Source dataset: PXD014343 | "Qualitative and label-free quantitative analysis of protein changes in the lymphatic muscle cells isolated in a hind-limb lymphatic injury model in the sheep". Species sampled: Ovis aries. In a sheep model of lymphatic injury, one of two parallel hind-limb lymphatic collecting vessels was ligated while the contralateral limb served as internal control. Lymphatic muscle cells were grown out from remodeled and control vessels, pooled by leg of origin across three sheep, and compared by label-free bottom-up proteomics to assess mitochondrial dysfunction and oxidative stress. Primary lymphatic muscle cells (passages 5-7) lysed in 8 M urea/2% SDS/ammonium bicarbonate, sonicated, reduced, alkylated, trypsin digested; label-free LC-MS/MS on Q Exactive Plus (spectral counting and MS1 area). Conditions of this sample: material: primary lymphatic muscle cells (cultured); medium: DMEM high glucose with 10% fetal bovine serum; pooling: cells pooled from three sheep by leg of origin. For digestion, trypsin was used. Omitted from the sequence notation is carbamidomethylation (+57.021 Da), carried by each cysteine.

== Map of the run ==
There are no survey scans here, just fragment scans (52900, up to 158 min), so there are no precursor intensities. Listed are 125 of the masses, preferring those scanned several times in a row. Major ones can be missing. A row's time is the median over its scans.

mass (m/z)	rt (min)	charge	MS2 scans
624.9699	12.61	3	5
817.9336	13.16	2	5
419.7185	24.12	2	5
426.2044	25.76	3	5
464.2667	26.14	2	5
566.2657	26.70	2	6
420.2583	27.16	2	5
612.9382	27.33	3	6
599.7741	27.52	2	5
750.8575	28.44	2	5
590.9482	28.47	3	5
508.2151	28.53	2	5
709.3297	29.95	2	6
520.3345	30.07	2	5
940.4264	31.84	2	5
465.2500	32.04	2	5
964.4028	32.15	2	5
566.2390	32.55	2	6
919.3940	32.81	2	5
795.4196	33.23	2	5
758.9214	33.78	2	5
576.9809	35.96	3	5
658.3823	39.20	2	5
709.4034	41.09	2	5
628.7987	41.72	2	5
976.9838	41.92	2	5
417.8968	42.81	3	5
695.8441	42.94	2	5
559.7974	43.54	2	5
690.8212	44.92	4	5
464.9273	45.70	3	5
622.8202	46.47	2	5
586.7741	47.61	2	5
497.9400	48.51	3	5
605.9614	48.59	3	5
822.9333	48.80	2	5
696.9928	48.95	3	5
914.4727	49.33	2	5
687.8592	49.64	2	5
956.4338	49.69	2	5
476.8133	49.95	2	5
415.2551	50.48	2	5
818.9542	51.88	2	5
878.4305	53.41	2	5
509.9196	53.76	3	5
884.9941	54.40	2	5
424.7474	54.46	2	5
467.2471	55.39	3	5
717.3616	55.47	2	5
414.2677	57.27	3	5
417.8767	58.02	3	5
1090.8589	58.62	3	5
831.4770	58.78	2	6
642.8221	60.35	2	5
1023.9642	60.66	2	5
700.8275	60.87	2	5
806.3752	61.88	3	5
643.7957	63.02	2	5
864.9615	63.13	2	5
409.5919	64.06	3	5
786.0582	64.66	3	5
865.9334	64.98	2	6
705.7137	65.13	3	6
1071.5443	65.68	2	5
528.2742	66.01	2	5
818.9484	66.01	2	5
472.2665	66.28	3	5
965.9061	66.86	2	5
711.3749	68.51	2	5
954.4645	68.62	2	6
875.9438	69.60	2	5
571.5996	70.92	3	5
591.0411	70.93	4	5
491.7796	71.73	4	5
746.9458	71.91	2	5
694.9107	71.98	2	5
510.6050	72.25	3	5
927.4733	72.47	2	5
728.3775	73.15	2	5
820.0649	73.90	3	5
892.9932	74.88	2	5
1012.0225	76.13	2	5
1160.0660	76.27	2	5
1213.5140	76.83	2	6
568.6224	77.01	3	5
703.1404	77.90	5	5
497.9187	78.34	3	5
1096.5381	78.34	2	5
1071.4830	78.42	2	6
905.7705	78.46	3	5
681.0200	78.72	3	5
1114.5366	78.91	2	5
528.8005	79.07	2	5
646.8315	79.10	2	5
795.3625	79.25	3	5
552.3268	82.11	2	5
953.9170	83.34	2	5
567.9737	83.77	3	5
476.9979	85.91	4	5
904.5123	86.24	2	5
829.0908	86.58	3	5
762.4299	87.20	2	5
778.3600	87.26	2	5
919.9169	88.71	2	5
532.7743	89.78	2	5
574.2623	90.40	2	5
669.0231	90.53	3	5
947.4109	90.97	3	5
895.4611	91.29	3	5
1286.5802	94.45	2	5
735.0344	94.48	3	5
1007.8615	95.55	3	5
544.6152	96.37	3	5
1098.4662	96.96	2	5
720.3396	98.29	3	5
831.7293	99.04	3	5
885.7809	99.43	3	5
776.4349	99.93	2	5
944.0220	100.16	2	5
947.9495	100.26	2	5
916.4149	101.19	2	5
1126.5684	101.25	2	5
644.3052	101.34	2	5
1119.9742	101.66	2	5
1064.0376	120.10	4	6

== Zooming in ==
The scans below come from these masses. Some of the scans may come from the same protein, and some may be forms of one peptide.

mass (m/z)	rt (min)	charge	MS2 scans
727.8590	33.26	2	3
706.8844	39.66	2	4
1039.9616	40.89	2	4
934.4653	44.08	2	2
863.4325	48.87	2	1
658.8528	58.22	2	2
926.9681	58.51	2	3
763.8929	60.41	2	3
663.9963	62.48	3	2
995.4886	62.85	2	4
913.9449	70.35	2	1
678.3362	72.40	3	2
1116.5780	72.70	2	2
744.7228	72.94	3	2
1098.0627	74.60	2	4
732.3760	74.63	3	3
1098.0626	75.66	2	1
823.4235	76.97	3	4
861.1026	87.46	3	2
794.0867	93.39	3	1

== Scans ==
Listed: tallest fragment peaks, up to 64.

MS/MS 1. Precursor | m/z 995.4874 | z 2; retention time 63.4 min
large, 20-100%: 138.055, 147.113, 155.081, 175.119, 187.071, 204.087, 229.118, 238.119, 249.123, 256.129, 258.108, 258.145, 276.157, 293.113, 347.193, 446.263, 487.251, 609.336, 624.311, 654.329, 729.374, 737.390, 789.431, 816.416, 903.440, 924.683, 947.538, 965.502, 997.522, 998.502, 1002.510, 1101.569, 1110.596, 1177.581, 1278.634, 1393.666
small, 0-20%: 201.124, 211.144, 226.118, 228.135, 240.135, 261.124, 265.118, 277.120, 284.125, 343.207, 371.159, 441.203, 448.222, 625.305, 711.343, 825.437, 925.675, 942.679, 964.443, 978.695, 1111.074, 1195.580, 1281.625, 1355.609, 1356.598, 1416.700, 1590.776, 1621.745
Assignment: GPTLDIDTPDIDIHGPEGK
P(correct): 0.95
Also possible: nothing close
From: PDZ domain-containing protein (JEQ12_011133, A0A835ZU67)
What each peak is: 147.113 (y1); 487.251 (y5); 624.311 (y6); 737.390 (y7); 965.502 (y9); 1177.581 (y11); 1278.634 (y12); 1393.666 (y13); 1621.745 (y15); 155.081 (b2); 256.129 (b3); 238.119 (b3-H2O); 228.135 (a3); 284.125 (internal GPE)

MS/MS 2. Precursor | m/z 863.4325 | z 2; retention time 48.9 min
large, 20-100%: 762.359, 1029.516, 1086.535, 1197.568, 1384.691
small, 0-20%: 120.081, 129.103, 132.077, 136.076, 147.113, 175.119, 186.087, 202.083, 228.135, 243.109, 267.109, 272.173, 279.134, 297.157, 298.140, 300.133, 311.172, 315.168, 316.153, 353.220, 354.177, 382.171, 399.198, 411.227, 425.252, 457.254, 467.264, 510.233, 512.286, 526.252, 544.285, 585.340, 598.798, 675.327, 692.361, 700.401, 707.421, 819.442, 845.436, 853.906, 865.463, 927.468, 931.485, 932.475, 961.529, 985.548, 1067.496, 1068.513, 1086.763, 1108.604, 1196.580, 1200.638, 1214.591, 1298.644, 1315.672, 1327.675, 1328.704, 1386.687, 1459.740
Assignment: GGQVGLQGPGLSMSGPQR
P(correct): 0.90
Also possible: nothing close
From: PDZ domain-containing protein (JEQ12_011133, A0A835ZU67)
What each peak is: 175.119 (y1); 457.254 (y4); 544.285 (y5); 675.327 (y6); 762.359 (y7); 932.475 (y9); 1029.516 (y10); 1086.535 (y11); 1214.591 (y12); 1327.675 (y13); 1384.691 (y14); 243.109 (b3); 399.198 (b5); 512.286 (b6); 1068.513 (y11-H2O); 1196.580 (y12-H2O); 1197.568 (y12-NH3); 598.798 (y12-H2O^2); 382.171 (b5-NH3); 186.087 (internal GQ); 228.135 (internal QV)

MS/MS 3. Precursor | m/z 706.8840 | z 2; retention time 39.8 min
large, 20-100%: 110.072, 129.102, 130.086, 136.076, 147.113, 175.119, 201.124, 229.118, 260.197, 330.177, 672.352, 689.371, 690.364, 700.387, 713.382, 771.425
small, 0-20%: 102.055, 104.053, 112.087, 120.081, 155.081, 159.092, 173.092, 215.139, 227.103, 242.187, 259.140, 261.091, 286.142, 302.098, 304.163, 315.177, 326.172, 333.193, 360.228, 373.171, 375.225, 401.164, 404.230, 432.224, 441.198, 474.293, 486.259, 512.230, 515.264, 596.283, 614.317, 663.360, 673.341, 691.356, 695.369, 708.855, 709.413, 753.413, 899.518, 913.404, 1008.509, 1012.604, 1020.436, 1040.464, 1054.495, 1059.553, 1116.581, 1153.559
Assignment: VEGDLKAPEVDIK
P(correct): 0.99
Also possible: nothing close
From: PDZ domain-containing protein (JEQ12_011133, A0A835ZU67)
What each peak is: 147.113 (y1); 260.197 (y2); 375.225 (y3); 474.293 (y4); 700.387 (y6); 771.425 (y7); 899.518 (y8); 1012.604 (y9); 229.118 (b2); 286.142 (b3); 401.164 (b4); 713.382 (b7); 129.102 (y1-H2O); 130.086 (y1-NH3); 242.187 (y2-H2O); 753.413 (y7-H2O); 695.369 (b7-H2O); 201.124 (a2); 373.171 (a4); 302.098 (internal EGD); 326.172 (internal PEV); 441.198 (internal PEVD); 102.055 (immonium E)

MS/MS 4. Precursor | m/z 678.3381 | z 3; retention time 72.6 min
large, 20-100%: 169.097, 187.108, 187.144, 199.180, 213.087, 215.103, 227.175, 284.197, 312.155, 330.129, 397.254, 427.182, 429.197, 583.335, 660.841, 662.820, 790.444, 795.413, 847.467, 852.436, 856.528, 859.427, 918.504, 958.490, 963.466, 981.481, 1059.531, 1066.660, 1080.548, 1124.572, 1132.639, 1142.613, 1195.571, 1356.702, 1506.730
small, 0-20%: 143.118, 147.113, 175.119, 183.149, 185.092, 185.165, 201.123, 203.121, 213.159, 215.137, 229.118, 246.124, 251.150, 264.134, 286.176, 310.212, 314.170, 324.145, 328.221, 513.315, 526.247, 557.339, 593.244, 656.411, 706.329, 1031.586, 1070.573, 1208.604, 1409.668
Assignment: VDIDAPDVDIQGPDWHLK
P(correct): 0.90
Also possible: nothing close
From: PDZ domain-containing protein (JEQ12_011133, A0A835ZU67)
What each peak is: 147.113 (y1); 397.254 (y3); 583.335 (y4); 795.413 (y6); 852.436 (y7); 1208.604 (y10); 215.103 (b2); 963.466 (y8-NH3); 187.108 (a2); 312.155 (internal PDV); 330.129 (internal DVD); 427.182 (internal PDVD)

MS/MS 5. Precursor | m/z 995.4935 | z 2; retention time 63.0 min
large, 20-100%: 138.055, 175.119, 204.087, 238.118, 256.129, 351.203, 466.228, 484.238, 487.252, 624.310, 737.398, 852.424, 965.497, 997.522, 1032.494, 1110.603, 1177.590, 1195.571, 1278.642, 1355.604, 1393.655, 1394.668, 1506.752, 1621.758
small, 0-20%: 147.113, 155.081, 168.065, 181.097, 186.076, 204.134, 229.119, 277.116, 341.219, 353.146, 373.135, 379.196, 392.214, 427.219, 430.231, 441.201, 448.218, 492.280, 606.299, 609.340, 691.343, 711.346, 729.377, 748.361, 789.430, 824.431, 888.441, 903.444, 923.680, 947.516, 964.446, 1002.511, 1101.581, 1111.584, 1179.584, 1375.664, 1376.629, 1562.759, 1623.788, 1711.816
Same precursor as scan 1 and at about the same time. The peaks in common include scan 1's y5, y6, y7, y9, y11, y12, y13 and y15.
Assignment: GPTLDIDTPDIDIHGPEGK
P(correct): 0.99
Also possible: nothing close
From: PDZ domain-containing protein (JEQ12_011133, A0A835ZU67)
What each peak is: 147.113 (y1); 204.134 (y2); 430.231 (y4); 487.252 (y5); 624.310 (y6); 737.398 (y7); 852.424 (y8); 965.497 (y9); 1177.590 (y11); 1278.642 (y12); 1393.655 (y13); 1506.752 (y14); 1621.758 (y15); 155.081 (b2); 256.129 (b3); 484.238 (b5); 606.299 (y6-H2O); 1375.664 (y13-H2O); 1376.629 (y13-NH3); 238.118 (b3-H2O); 351.203 (b4-H2O); 466.228 (b5-H2O); 229.119 (internal LD); 427.219 (internal PTLD); 441.201 (internal PDID); 691.343 (internal PDIDIH); 1394.668 (y13 isotope)

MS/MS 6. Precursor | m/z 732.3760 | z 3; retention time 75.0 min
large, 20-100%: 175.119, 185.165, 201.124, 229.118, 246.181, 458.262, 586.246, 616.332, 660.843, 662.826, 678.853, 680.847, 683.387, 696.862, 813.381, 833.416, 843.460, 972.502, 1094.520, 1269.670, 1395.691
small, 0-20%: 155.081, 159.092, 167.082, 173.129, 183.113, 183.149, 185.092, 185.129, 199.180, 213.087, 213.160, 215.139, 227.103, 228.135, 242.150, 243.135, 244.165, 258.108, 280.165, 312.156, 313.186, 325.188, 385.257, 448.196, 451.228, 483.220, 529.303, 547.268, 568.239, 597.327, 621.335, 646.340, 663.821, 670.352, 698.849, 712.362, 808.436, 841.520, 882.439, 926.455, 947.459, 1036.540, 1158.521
Assignment: VDGGGAEVQLPSLEGGLSAPDVK
P(correct): 0.90
Also possible: nothing close
From: PDZ domain-containing protein (JEQ12_011133, A0A835ZU67)
What each peak is: 246.181 (y2); 458.262 (y4); 529.303 (y5); 616.332 (y6); 843.460 (y9); 972.502 (y10); 1269.670 (y13); 586.246 (b7); 813.381 (b9); 926.455 (b10); 568.239 (b7-H2O); 228.135 (internal GGL); 258.108 (internal GAE); 312.156 (internal PDV)

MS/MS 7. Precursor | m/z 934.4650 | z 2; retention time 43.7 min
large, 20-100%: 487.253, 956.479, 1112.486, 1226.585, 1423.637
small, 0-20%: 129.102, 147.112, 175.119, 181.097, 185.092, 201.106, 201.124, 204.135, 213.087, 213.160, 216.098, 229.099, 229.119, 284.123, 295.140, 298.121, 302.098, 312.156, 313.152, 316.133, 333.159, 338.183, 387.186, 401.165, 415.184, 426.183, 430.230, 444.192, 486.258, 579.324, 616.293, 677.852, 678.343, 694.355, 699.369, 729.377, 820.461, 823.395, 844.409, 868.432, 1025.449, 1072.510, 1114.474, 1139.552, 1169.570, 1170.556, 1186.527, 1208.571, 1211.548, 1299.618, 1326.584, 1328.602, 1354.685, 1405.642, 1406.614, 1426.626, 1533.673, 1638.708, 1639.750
Assignment: VEGDLKGPEVDIEGPEGK
P(correct): 0.99
Also possible: nothing close
From: PDZ domain-containing protein (JEQ12_011133, A0A835ZU67)
What each peak is: 147.112 (y1); 204.135 (y2); 430.230 (y4); 487.253 (y5); 616.293 (y6); 729.377 (y7); 844.409 (y8); 1072.510 (y10); 1169.570 (y11); 1226.585 (y12); 1354.685 (y13); 677.852 (y13^2); 229.119 (b2); 401.165 (b4); 699.369 (b7); 1139.552 (b11); 129.102 (y1-H2O); 1208.571 (y12-H2O); 201.124 (a2); 284.123 (internal GPE); 302.098 (internal EGD); 415.184 (internal EGDL)
Likely interfering peptide: MPSQPDVSSDEDIQYR, charge 2, m/z 933.91; its peaks: 175.119 (y1); 229.099 (b2); 316.133 (b3); 338.183 (y2); 444.192 (b4); 579.324 (y4); 694.355 (y5); 823.395 (y6); 1025.449 (y8); 1112.486 (y9); 1211.548 (y10); 1326.584 (y11); 1423.637 (y12)

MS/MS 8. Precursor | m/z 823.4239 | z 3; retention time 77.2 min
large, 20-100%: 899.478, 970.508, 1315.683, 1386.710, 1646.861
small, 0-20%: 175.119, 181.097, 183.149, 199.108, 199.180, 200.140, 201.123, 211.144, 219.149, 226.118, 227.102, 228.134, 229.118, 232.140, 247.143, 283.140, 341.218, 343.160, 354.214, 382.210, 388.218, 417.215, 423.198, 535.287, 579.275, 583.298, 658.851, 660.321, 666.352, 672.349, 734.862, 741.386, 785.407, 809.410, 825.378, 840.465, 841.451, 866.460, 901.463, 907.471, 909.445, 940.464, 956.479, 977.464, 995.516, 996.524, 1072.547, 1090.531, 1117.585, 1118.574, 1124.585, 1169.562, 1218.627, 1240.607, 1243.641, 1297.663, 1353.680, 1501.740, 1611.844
Assignment: GPQVSSALNLDAPTFAGGLHFSGPK
P(correct): 0.99
Also possible: nothing close
From: PDZ domain-containing protein (JEQ12_011133, A0A835ZU67)
What each peak is: 388.218 (y4); 535.287 (y5); 672.349 (y6); 899.478 (y9); 970.508 (y10); 1117.585 (y11); 1218.627 (y12); 1315.683 (y13); 1386.710 (y14); 1501.740 (y15); 283.140 (b3); 382.210 (b4); 1297.663 (y13-H2O); 354.214 (a4); 181.097 (internal PT-H2O); 199.108 (internal PT); 200.140 (internal QV-CO); 201.123 (internal LD-CO); 226.118 (internal PQ); 228.134 (internal QV); 229.118 (internal LD); 341.218 (internal LNL); 343.160 (internal NLD); 417.215 (internal APTF)

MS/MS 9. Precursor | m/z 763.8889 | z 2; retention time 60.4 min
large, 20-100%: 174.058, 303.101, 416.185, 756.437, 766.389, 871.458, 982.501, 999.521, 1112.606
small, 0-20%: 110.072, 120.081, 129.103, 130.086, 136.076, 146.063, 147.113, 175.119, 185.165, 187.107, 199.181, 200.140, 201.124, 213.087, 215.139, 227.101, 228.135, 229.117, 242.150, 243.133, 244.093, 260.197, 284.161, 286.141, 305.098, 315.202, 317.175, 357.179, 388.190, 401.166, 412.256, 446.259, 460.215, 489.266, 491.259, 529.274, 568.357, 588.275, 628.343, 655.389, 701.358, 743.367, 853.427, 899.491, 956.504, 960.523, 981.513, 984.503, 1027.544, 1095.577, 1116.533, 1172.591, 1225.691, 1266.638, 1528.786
Assignment: GDLDVAGPNLEGELK
P(correct): 0.90
Also possible: nothing close
From: PDZ domain-containing protein (JEQ12_011133, A0A835ZU67)
What each peak is: 147.113 (y1); 260.197 (y2); 446.259 (y4); 899.491 (y8); 956.504 (y9); 1027.544 (y10); 286.141 (b3); 401.166 (b4); 129.103 (y1-H2O); 130.086 (y1-NH3)

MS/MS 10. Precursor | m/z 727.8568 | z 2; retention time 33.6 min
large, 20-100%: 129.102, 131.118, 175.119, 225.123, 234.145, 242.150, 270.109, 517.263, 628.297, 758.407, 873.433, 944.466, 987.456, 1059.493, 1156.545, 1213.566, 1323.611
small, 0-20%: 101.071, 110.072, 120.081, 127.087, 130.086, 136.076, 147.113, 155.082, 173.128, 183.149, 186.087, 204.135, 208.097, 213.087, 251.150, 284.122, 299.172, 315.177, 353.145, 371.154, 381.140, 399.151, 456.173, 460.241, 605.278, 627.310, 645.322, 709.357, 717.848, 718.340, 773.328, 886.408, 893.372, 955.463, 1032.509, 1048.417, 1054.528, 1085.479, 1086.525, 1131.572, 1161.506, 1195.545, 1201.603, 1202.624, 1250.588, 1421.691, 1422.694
Assignment: LQGPDADLQGPESK
P(correct): 0.99
Also possible: nothing close
From: PDZ domain-containing protein (JEQ12_011133, A0A835ZU67)
What each peak is: 147.113 (y1); 234.145 (y2); 460.241 (y4); 517.263 (y5); 645.322 (y6); 758.407 (y7); 873.433 (y8); 944.466 (y9); 1059.493 (y10); 1156.545 (y11); 1213.566 (y12); 242.150 (b2); 299.172 (b3); 129.102 (y1-H2O); 130.086 (y1-NH3); 627.310 (y6-H2O); 628.297 (y6-NH3); 1195.545 (y12-H2O); 1323.611 (y13-H2O); 225.123 (b2-NH3); 127.087 (internal GP-CO); 155.082 (internal GP); 186.087 (internal QG); 213.087 (internal PD); 270.109 (internal GPD); 284.122 (internal PDA); 371.154 (internal GPES); 399.151 (internal PDAD); 101.071 (immonium Q)

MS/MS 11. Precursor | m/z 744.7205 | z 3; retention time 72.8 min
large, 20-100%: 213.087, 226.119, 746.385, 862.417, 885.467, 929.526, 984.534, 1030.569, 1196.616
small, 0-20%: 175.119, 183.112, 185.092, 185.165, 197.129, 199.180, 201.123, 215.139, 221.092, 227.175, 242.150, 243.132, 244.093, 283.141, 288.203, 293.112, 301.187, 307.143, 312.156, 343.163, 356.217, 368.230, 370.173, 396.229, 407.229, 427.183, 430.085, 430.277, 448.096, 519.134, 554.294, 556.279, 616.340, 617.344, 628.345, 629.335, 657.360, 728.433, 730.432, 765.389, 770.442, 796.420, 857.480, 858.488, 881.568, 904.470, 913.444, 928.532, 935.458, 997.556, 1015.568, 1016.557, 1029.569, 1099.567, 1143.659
Assignment: GPQISGPQISAPDVDLNLEGPK
P(correct): 0.90
Also possible: nothing close
From: PDZ domain-containing protein (JEQ12_011133, A0A835ZU67)
What each peak is: 301.187 (y3); 657.360 (y6); 770.442 (y7); 885.467 (y8); 984.534 (y9); 1099.567 (y10); 1196.616 (y11); 283.141 (b3); 396.229 (b4); 765.389 (b8); 368.230 (a4); 312.156 (internal PDV); 343.163 (internal DLN); 370.173 (internal SGPQ); 427.183 (internal PDVD)

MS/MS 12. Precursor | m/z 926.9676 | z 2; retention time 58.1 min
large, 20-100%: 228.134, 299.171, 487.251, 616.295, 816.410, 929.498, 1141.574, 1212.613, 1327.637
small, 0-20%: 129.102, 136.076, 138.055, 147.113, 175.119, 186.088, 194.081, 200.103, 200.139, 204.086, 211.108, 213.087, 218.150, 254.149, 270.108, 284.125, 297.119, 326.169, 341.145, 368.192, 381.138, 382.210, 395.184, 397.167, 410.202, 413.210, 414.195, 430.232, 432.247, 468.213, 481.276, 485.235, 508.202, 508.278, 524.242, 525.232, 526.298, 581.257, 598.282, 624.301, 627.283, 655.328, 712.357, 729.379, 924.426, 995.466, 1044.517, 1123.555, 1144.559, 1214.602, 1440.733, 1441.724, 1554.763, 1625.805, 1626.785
Assignment: VQANLDAPDISIEGPDAK
P(correct): 0.99
Also possible: nothing close
From: PDZ domain-containing protein (JEQ12_011133, A0A835ZU67)
What each peak is: 147.113 (y1); 218.150 (y2); 430.232 (y4); 487.251 (y5); 616.295 (y6); 729.379 (y7); 816.410 (y8); 929.498 (y9); 1044.517 (y10); 1141.574 (y11); 1212.613 (y12); 1327.637 (y13); 1440.733 (y14); 1554.763 (y15); 1625.805 (y16); 228.134 (b2); 299.171 (b3); 413.210 (b4); 526.298 (b5); 712.357 (b7); 129.102 (y1-H2O); 598.282 (y6-H2O); 1123.555 (y11-H2O); 211.108 (b2-NH3); 624.301 (b6-NH3); 200.139 (a2); 186.088 (internal AN); 200.103 (internal QA); 213.087 (internal PD); 270.108 (internal GPD); 284.125 (internal DAP); 326.169 (internal PDI); 341.145 (internal GPDA); 414.195 (internal ANLD); 655.328 (internal PDISIE)

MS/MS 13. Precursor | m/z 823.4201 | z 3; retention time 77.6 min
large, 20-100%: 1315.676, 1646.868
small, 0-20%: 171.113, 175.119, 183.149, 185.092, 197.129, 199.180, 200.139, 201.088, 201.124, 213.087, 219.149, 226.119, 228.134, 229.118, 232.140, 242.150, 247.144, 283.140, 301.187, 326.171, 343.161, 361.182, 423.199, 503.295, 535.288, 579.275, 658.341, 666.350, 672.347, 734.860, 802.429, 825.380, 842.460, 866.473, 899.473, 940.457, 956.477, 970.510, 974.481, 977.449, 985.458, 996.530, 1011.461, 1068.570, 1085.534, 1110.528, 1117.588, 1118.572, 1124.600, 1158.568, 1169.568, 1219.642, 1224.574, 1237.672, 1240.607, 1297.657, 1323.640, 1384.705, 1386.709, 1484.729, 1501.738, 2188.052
Same precursor as scan 8 and at about the same time. The peaks in common include that scan's y5, y6, y9, y10, y11, y13, y14 and y15.
Assignment: GPQVSSALNLDAPTFAGGLHFSGPK
P(correct): 0.90
Also possible: nothing close
From: PDZ domain-containing protein (JEQ12_011133, A0A835ZU67)
What each peak is: 301.187 (y3); 535.288 (y5); 672.347 (y6); 842.460 (y8); 899.473 (y9); 970.510 (y10); 1117.588 (y11); 1315.676 (y13); 658.341 (y13^2); 1386.709 (y14); 1501.738 (y15); 283.140 (b3); 1297.657 (y13-H2O); 1484.729 (y15-NH3); 228.134 (internal GGL); 343.161 (internal NLD)

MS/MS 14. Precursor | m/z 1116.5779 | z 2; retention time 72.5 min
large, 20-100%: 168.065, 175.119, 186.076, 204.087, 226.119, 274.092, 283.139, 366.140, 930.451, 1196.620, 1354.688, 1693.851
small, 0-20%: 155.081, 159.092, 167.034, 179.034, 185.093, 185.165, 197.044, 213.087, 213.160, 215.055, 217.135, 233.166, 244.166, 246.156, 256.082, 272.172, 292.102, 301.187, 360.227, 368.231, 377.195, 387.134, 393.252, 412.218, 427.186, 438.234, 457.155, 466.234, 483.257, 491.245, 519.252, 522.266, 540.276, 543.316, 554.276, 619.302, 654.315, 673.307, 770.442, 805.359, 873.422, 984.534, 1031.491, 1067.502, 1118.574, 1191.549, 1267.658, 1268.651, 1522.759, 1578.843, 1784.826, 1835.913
Same neutral mass as scan 11, at another charge and at about the same time. The peaks in common include that scan's b3, y3, y7, y9 and y11.
Assignment: GPQISGPQISAPDVDLNLEGPK
P(correct): 0.99
Also possible: nothing close
From: PDZ domain-containing protein (JEQ12_011133, A0A835ZU67)
What each peak is: 244.166 (y2); 301.187 (y3); 543.316 (y5); 770.442 (y7); 984.534 (y9); 1196.620 (y11); 1267.658 (y12); 1354.688 (y13); 155.081 (b2); 283.139 (b3); 483.257 (b5); 540.276 (b6); 412.218 (y4-H2O); 466.234 (b5-NH3); 522.266 (b6-H2O); 427.186 (internal PDVD); 1268.651 (y12 isotope)

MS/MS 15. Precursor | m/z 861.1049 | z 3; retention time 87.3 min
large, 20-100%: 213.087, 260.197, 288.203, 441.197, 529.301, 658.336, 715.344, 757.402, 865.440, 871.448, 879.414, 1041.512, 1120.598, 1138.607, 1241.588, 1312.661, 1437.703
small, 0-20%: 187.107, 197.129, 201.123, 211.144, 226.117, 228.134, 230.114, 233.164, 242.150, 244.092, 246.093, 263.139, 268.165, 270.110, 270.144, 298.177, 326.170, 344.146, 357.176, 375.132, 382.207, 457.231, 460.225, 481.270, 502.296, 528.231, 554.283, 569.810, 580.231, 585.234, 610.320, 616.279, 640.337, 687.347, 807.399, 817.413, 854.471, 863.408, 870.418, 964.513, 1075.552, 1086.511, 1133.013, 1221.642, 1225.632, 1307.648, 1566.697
Assignment: MGGEIQVPDLDISSPGINVEGPDIK picked at isotope +1
P(correct): 0.99
Also possible: nothing close
From: PDZ domain-containing protein (JEQ12_011133, A0A835ZU67)
What each peak is: 260.197 (y2); 529.301 (y5); 658.336 (y6); 757.402 (y7); 871.448 (y8); 1138.607 (y11); 569.810 (y11^2); 1225.632 (y12); 1312.661 (y13); 246.093 (b3); 375.132 (b4); 616.279 (b6); 715.344 (b7); 640.337 (y6-H2O); 1120.598 (y11-H2O); 687.347 (a7); 244.092 (internal GGE); 268.165 (internal PGI); 270.110 (internal GPD); 326.170 (internal PDL); 344.146 (internal DLD); 357.176 (internal GGEI); 382.207 (internal PGIN); 441.197 (internal PDLD); 457.231 (internal DLDI); 554.283 (internal PDLDI); 610.320 (internal PGINVE)

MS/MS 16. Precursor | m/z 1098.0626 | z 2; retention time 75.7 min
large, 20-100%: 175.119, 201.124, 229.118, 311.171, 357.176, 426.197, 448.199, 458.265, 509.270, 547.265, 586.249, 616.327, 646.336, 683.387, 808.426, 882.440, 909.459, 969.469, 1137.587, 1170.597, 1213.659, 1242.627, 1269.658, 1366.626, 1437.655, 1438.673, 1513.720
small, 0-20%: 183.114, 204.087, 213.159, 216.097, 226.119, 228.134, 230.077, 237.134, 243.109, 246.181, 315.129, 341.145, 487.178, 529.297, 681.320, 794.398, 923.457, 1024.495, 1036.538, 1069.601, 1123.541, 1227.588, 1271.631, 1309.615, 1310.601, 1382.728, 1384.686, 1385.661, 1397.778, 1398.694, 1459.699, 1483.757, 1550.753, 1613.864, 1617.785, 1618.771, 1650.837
The same neutral mass as scan 6, at another charge. Recurring here: that scan's b7, y2, y4, y5, y6 and y13.
Assignment: VDGGGAEVQLPSLEGGLSAPDVK
P(correct): 0.90
Also possible: nothing close
From: PDZ domain-containing protein (JEQ12_011133, A0A835ZU67)
What each peak is: 246.181 (y2); 458.265 (y4); 529.297 (y5); 616.327 (y6); 1269.658 (y13); 1382.728 (y14); 586.249 (b7)

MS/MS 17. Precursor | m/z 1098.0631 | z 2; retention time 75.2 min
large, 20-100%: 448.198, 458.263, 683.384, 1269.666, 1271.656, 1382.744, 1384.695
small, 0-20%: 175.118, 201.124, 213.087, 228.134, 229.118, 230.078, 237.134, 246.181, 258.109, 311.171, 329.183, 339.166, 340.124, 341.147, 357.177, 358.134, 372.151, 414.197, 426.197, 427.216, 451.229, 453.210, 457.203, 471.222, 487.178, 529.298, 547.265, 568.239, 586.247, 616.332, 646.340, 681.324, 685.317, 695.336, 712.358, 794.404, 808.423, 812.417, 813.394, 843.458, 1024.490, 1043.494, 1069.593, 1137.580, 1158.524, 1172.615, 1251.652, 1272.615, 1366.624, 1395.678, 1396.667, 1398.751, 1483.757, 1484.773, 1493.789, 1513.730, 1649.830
The same precursor as scan 16. Recurring here: that scan's b7, y2, y4, y5, y6, y13 and y14.
Assignment: VDGGGAEVQLPSLEGGLSAPDVK
P(correct): 0.99
Also possible: nothing close
From: PDZ domain-containing protein (JEQ12_011133, A0A835ZU67)
What each peak is: 246.181 (y2); 458.263 (y4); 529.298 (y5); 616.332 (y6); 843.458 (y9); 1172.615 (y12); 1269.666 (y13); 1382.744 (y14); 457.203 (b6); 586.247 (b7); 685.317 (b8); 1251.652 (y13-H2O); 1493.789 (y15-NH3); 568.239 (b7-H2O); 228.134 (internal GGL); 230.078 (internal DGG); 258.109 (internal GAE); 329.183 (internal GLSA); 339.166 (internal EVQ-H2O); 357.177 (internal EVQ); 427.216 (internal PSLE)

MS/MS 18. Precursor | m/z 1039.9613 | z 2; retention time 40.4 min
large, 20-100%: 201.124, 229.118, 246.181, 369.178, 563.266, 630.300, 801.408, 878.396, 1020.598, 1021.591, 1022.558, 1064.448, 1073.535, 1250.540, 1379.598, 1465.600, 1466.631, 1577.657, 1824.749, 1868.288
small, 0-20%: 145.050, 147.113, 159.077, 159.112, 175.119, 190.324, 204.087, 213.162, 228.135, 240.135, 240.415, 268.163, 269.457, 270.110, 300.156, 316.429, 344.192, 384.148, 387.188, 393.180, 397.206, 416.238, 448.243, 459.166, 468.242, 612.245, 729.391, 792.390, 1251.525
Assignment: VEASVQSGAGEGEWEDSDVK
P(correct): 0.99
Also possible: nothing close
From: PDZ domain-containing protein (JEQ12_011133, A0A835ZU67)
What each peak is: 147.113 (y1); 246.181 (y2); 448.243 (y4); 563.266 (y5); 878.396 (y7); 1064.448 (y9); 1250.540 (y11); 1465.600 (y14); 229.118 (b2); 300.156 (b3); 387.188 (b4); 369.178 (b4-H2O); 468.242 (b5-H2O); 201.124 (a2); 159.077 (internal AS); 228.135 (internal VQ)

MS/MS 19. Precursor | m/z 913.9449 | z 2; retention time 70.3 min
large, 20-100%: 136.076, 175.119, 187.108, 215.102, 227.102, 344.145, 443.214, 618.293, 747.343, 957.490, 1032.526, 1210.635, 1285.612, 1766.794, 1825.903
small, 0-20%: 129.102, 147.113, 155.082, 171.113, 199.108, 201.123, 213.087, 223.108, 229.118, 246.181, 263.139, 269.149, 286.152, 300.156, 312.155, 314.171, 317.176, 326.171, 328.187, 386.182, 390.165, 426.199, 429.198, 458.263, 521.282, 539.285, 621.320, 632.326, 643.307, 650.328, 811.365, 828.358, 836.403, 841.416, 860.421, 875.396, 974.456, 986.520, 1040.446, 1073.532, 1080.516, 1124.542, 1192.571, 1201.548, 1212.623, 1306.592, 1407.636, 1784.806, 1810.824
Assignment: VDIDVPDVNIECPDVK
P(correct): 0.99
Also possible: nothing close
From: PDZ domain-containing protein (JEQ12_011133, A0A835ZU67)
What each peak is: 147.113 (y1); 246.181 (y2); 458.263 (y4); 618.293 (y5); 747.343 (y6); 860.421 (y7); 974.456 (y8); 1073.532 (y9); 1285.612 (y11); 643.307 (y11^2); 215.102 (b2); 328.187 (b3); 443.214 (b4); 129.102 (y1-H2O); 621.320 (b6-H2O); 1192.571 (b11-NH3); 187.108 (a2); 312.155 (internal DVP); 344.145 (internal DID); 426.199 (internal PDVN); 539.285 (internal PDVNI)

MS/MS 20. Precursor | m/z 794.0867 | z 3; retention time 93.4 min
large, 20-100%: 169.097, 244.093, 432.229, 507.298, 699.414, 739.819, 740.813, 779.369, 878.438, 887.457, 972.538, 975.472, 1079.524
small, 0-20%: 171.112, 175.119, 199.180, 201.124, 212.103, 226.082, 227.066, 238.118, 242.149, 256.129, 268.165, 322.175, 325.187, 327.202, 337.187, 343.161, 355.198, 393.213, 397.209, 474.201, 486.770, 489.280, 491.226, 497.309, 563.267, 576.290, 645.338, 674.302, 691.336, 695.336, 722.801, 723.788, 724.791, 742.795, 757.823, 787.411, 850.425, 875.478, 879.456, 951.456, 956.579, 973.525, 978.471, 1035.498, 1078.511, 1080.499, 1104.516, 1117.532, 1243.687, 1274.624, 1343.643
Assignment: GPTVGLPGISVQGLEGNLQMPGMK
P(correct): 0.90
Also possible: nothing close
From: PDZ domain-containing protein (JEQ12_011133, A0A835ZU67)
What each peak is: 432.229 (y4); 563.267 (y5); 975.472 (y9); 1104.516 (y10); 1274.624 (y12); 256.129 (b3); 355.198 (b4); 674.302 (y6-NH3); 238.118 (b3-H2O); 337.187 (b4-H2O); 507.298 (b6-H2O); 327.202 (a4); 268.165 (internal GLP); 325.187 (internal GLPG)

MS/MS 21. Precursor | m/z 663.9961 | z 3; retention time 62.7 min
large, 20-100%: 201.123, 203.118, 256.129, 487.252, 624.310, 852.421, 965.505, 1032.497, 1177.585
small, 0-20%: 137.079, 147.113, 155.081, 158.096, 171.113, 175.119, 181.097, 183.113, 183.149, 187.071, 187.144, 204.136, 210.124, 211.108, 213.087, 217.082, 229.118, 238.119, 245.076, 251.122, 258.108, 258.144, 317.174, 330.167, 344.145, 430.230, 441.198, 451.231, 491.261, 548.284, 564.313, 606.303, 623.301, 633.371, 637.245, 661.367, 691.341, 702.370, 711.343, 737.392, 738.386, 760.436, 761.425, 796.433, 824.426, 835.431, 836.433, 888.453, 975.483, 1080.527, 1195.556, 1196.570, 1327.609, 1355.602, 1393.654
Same neutral mass as scan 5, in a different charge state and at about the same time. Shared peaks include scan 5's y4, y5, y6, y7, y8, y9, y11 and y13.
Assignment: GPTLDIDTPDIDIHGPEGK
P(correct): 0.99
Also possible: nothing close
From: PDZ domain-containing protein (JEQ12_011133, A0A835ZU67)
What each peak is: 147.113 (y1); 204.136 (y2); 430.230 (y4); 487.252 (y5); 624.310 (y6); 737.392 (y7); 852.421 (y8); 965.505 (y9); 1080.527 (y10); 1177.585 (y11); 1393.654 (y13); 155.081 (b2); 256.129 (b3); 606.303 (y6-H2O); 238.119 (b3-H2O); 330.167 (internal TLD); 344.145 (internal DID); 441.198 (internal PDID); 691.341 (internal PDIDIH)

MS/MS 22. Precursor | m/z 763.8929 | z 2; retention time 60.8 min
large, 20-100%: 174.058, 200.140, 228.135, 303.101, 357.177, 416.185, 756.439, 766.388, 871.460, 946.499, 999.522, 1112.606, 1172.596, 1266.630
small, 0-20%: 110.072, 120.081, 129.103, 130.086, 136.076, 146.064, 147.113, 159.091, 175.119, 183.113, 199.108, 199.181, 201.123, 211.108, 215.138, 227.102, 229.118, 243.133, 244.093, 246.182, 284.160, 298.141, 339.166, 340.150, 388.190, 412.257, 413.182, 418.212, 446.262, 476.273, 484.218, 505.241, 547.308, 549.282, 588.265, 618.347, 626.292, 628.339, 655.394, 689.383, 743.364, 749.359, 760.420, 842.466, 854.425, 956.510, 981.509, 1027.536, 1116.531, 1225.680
The same precursor as scan 9 and at about the same time. Recurring here: scan 9's y1, y4, y9 and y10.
Assignment: GDLDVAGPNLEGELK
P(correct): 0.90
Also possible: nothing close
From: PDZ domain-containing protein (JEQ12_011133, A0A835ZU67)
What each peak is: 147.113 (y1); 446.262 (y4); 956.510 (y9); 1027.536 (y10); 129.103 (y1-H2O); 130.086 (y1-NH3)

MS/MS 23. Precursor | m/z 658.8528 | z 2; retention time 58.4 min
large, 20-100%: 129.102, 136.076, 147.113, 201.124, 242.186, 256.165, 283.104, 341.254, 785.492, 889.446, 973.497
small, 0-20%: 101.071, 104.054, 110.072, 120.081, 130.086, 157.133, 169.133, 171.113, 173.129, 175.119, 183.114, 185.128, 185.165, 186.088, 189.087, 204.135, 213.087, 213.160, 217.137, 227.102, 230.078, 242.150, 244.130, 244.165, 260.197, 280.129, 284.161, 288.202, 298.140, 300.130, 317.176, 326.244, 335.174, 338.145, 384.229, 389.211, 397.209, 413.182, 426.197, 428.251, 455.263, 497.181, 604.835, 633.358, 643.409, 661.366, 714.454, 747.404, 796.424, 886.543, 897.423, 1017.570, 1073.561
Assignment: QVSIPDVNVSMK
P(correct): 0.25
Also possible: anything else (0.75)
From: PDZ domain-containing protein (JEQ12_011133, A0A835ZU67), if the peptide is right
What each peak is: 147.113 (y1); 889.446 (y8); 428.251 (b4); 129.102 (y1-H2O); 130.086 (y1-NH3); 298.140 (b3-NH3); 101.071 (a1); 104.054 (immonium M)

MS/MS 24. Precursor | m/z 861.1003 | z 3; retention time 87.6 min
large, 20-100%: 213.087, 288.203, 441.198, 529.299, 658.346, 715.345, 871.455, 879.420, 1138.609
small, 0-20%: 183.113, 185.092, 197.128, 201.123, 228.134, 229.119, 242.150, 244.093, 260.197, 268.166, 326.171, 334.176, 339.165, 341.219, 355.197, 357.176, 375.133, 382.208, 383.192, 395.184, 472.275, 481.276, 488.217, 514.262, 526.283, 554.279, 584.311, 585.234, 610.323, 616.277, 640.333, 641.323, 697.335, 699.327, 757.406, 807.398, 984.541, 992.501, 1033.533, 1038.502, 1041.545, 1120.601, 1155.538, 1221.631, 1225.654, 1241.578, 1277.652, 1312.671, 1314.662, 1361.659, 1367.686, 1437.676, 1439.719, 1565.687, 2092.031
Assignment: MGGEIQVPDLDISSPGINVEGPDIK picked at isotope +1
P(correct): 0.99
Also possible: nothing close
From: PDZ domain-containing protein (JEQ12_011133, A0A835ZU67)
What each peak is: 260.197 (y2); 472.275 (y4); 529.299 (y5); 658.346 (y6); 757.406 (y7); 871.455 (y8); 984.541 (y9); 1041.545 (y10); 1138.609 (y11); 1225.654 (y12); 1312.671 (y13); 375.133 (b4); 488.217 (b5); 616.277 (b6); 715.345 (b7); 1155.538 (b11); 640.333 (y6-H2O); 641.323 (y6-NH3); 1120.601 (y11-H2O); 697.335 (b7-H2O); 183.113 (internal IS-H2O); 185.092 (internal SP); 197.128 (internal VP); 201.123 (internal IS); 213.087 (internal PD); 228.134 (internal QV); 229.119 (internal DL); 242.150 (internal IQ); 244.093 (internal GGE); 268.166 (internal PGI); 326.171 (internal PDL); 341.219 (internal IQV); 355.197 (internal SPGI); 357.176 (internal GGEI); 382.208 (internal PGIN); 383.192 (internal VEGP); 441.198 (internal PDLD); 481.276 (internal PGINV); 554.279 (internal PDLDI); 610.323 (internal PGINVE)

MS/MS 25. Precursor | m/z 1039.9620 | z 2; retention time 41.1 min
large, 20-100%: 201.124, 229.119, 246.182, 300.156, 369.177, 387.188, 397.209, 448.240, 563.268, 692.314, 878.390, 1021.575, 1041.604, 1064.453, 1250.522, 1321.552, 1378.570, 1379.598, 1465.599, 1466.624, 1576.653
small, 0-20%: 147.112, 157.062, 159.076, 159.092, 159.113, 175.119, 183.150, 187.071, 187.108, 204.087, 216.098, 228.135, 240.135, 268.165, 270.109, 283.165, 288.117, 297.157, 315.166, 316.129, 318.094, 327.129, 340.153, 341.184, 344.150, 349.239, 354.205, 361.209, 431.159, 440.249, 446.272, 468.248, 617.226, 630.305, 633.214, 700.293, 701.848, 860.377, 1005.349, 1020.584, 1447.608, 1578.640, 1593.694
Same precursor as scan 18. Shared peaks include scan 18's y1, y2, y4, y5, y7, y9, y11 and y14.
Assignment: VEASVQSGAGEGEWEDSDVK
P(correct): 0.99
Also possible: nothing close
From: PDZ domain-containing protein (JEQ12_011133, A0A835ZU67)
What each peak is: 147.112 (y1); 246.182 (y2); 361.209 (y3); 448.240 (y4); 563.268 (y5); 692.314 (y6); 878.390 (y7); 1064.453 (y9); 1250.522 (y11); 1321.552 (y12); 1378.570 (y13); 1465.599 (y14); 229.119 (b2); 300.156 (b3); 387.188 (b4); 860.377 (y7-H2O); 1447.608 (y14-H2O); 1576.653 (y15-NH3); 369.177 (b4-H2O); 468.248 (b5-H2O); 201.124 (a2); 159.076 (internal AS); 159.113 (internal SV-CO); 187.071 (internal GE); 187.108 (internal SV); 216.098 (internal QS); 228.135 (internal VQ); 270.109 (internal EAS-H2O); 288.117 (internal EAS); 297.157 (internal SVQ-H2O); 315.166 (internal SVQ); 316.129 (internal EW); 318.094 (internal DSD); 431.159 (internal WED); 159.092 (immonium W)

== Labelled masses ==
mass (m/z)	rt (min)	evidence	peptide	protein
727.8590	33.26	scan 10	LQGPDADLQGPESK	PDZ domain-containing protein (A0A835ZU67)
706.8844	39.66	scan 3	VEGDLKAPEVDIK	PDZ domain-containing protein (A0A835ZU67)
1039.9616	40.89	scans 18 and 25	VEASVQSGAGEGEWEDSDVK	PDZ domain-containing protein (A0A835ZU67)
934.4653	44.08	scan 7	VEGDLKGPEVDIEGPEGK	PDZ domain-containing protein (A0A835ZU67)
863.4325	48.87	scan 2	GGQVGLQGPGLSMSGPQR	PDZ domain-containing protein (A0A835ZU67)
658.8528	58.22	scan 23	QVSIPDVNVSMK (only a guess)	PDZ domain-containing protein (A0A835ZU67), if the peptide is right
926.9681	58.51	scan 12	VQANLDAPDISIEGPDAK	PDZ domain-containing protein (A0A835ZU67)
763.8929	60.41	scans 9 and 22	GDLDVAGPNLEGELK	PDZ domain-containing protein (A0A835ZU67)
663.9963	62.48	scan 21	GPTLDIDTPDIDIHGPEGK	PDZ domain-containing protein (A0A835ZU67)
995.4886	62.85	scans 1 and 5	GPTLDIDTPDIDIHGPEGK	PDZ domain-containing protein (A0A835ZU67)
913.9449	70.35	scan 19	VDIDVPDVNIECPDVK	PDZ domain-containing protein (A0A835ZU67)
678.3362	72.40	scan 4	VDIDAPDVDIQGPDWHLK	PDZ domain-containing protein (A0A835ZU67)
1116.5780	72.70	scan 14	GPQISGPQISAPDVDLNLEGPK	PDZ domain-containing protein (A0A835ZU67)
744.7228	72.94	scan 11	GPQISGPQISAPDVDLNLEGPK	PDZ domain-containing protein (A0A835ZU67)
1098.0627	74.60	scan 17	VDGGGAEVQLPSLEGGLSAPDVK	PDZ domain-containing protein (A0A835ZU67)
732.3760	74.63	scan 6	VDGGGAEVQLPSLEGGLSAPDVK	PDZ domain-containing protein (A0A835ZU67)
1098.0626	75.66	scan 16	VDGGGAEVQLPSLEGGLSAPDVK	PDZ domain-containing protein (A0A835ZU67)
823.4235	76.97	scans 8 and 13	GPQVSSALNLDAPTFAGGLHFSGPK	PDZ domain-containing protein (A0A835ZU67)
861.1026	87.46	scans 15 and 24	MGGEIQVPDLDISSPGINVEGPDIK picked at isotope +1	PDZ domain-containing protein (A0A835ZU67)
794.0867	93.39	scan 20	GPTVGLPGISVQGLEGNLQMPGMK	PDZ domain-containing protein (A0A835ZU67)

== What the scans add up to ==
- Scans 1, 2, 3, 4, 5, 6, 7, 8, 9, 10, 11, 12, 13, 14, 15, 16, 17, 18, 19, 20, 21, 22, 24 and 25: 15 peptides of PDZ domain-containing protein (JEQ12_011133, A0A835ZU67). These scans cover residues 3520-3534, 3801-3816, 3949-3966, 4061-4073, 4519-4536, 4592-4610, 5150-5174, 5201-5218, 5254-5267, 5285-5307, 5484-5505, 5518-5541, 5642-5666, 5673-5690 and 5730-5749 of its 5933 residues. Scan 23 may belong here too.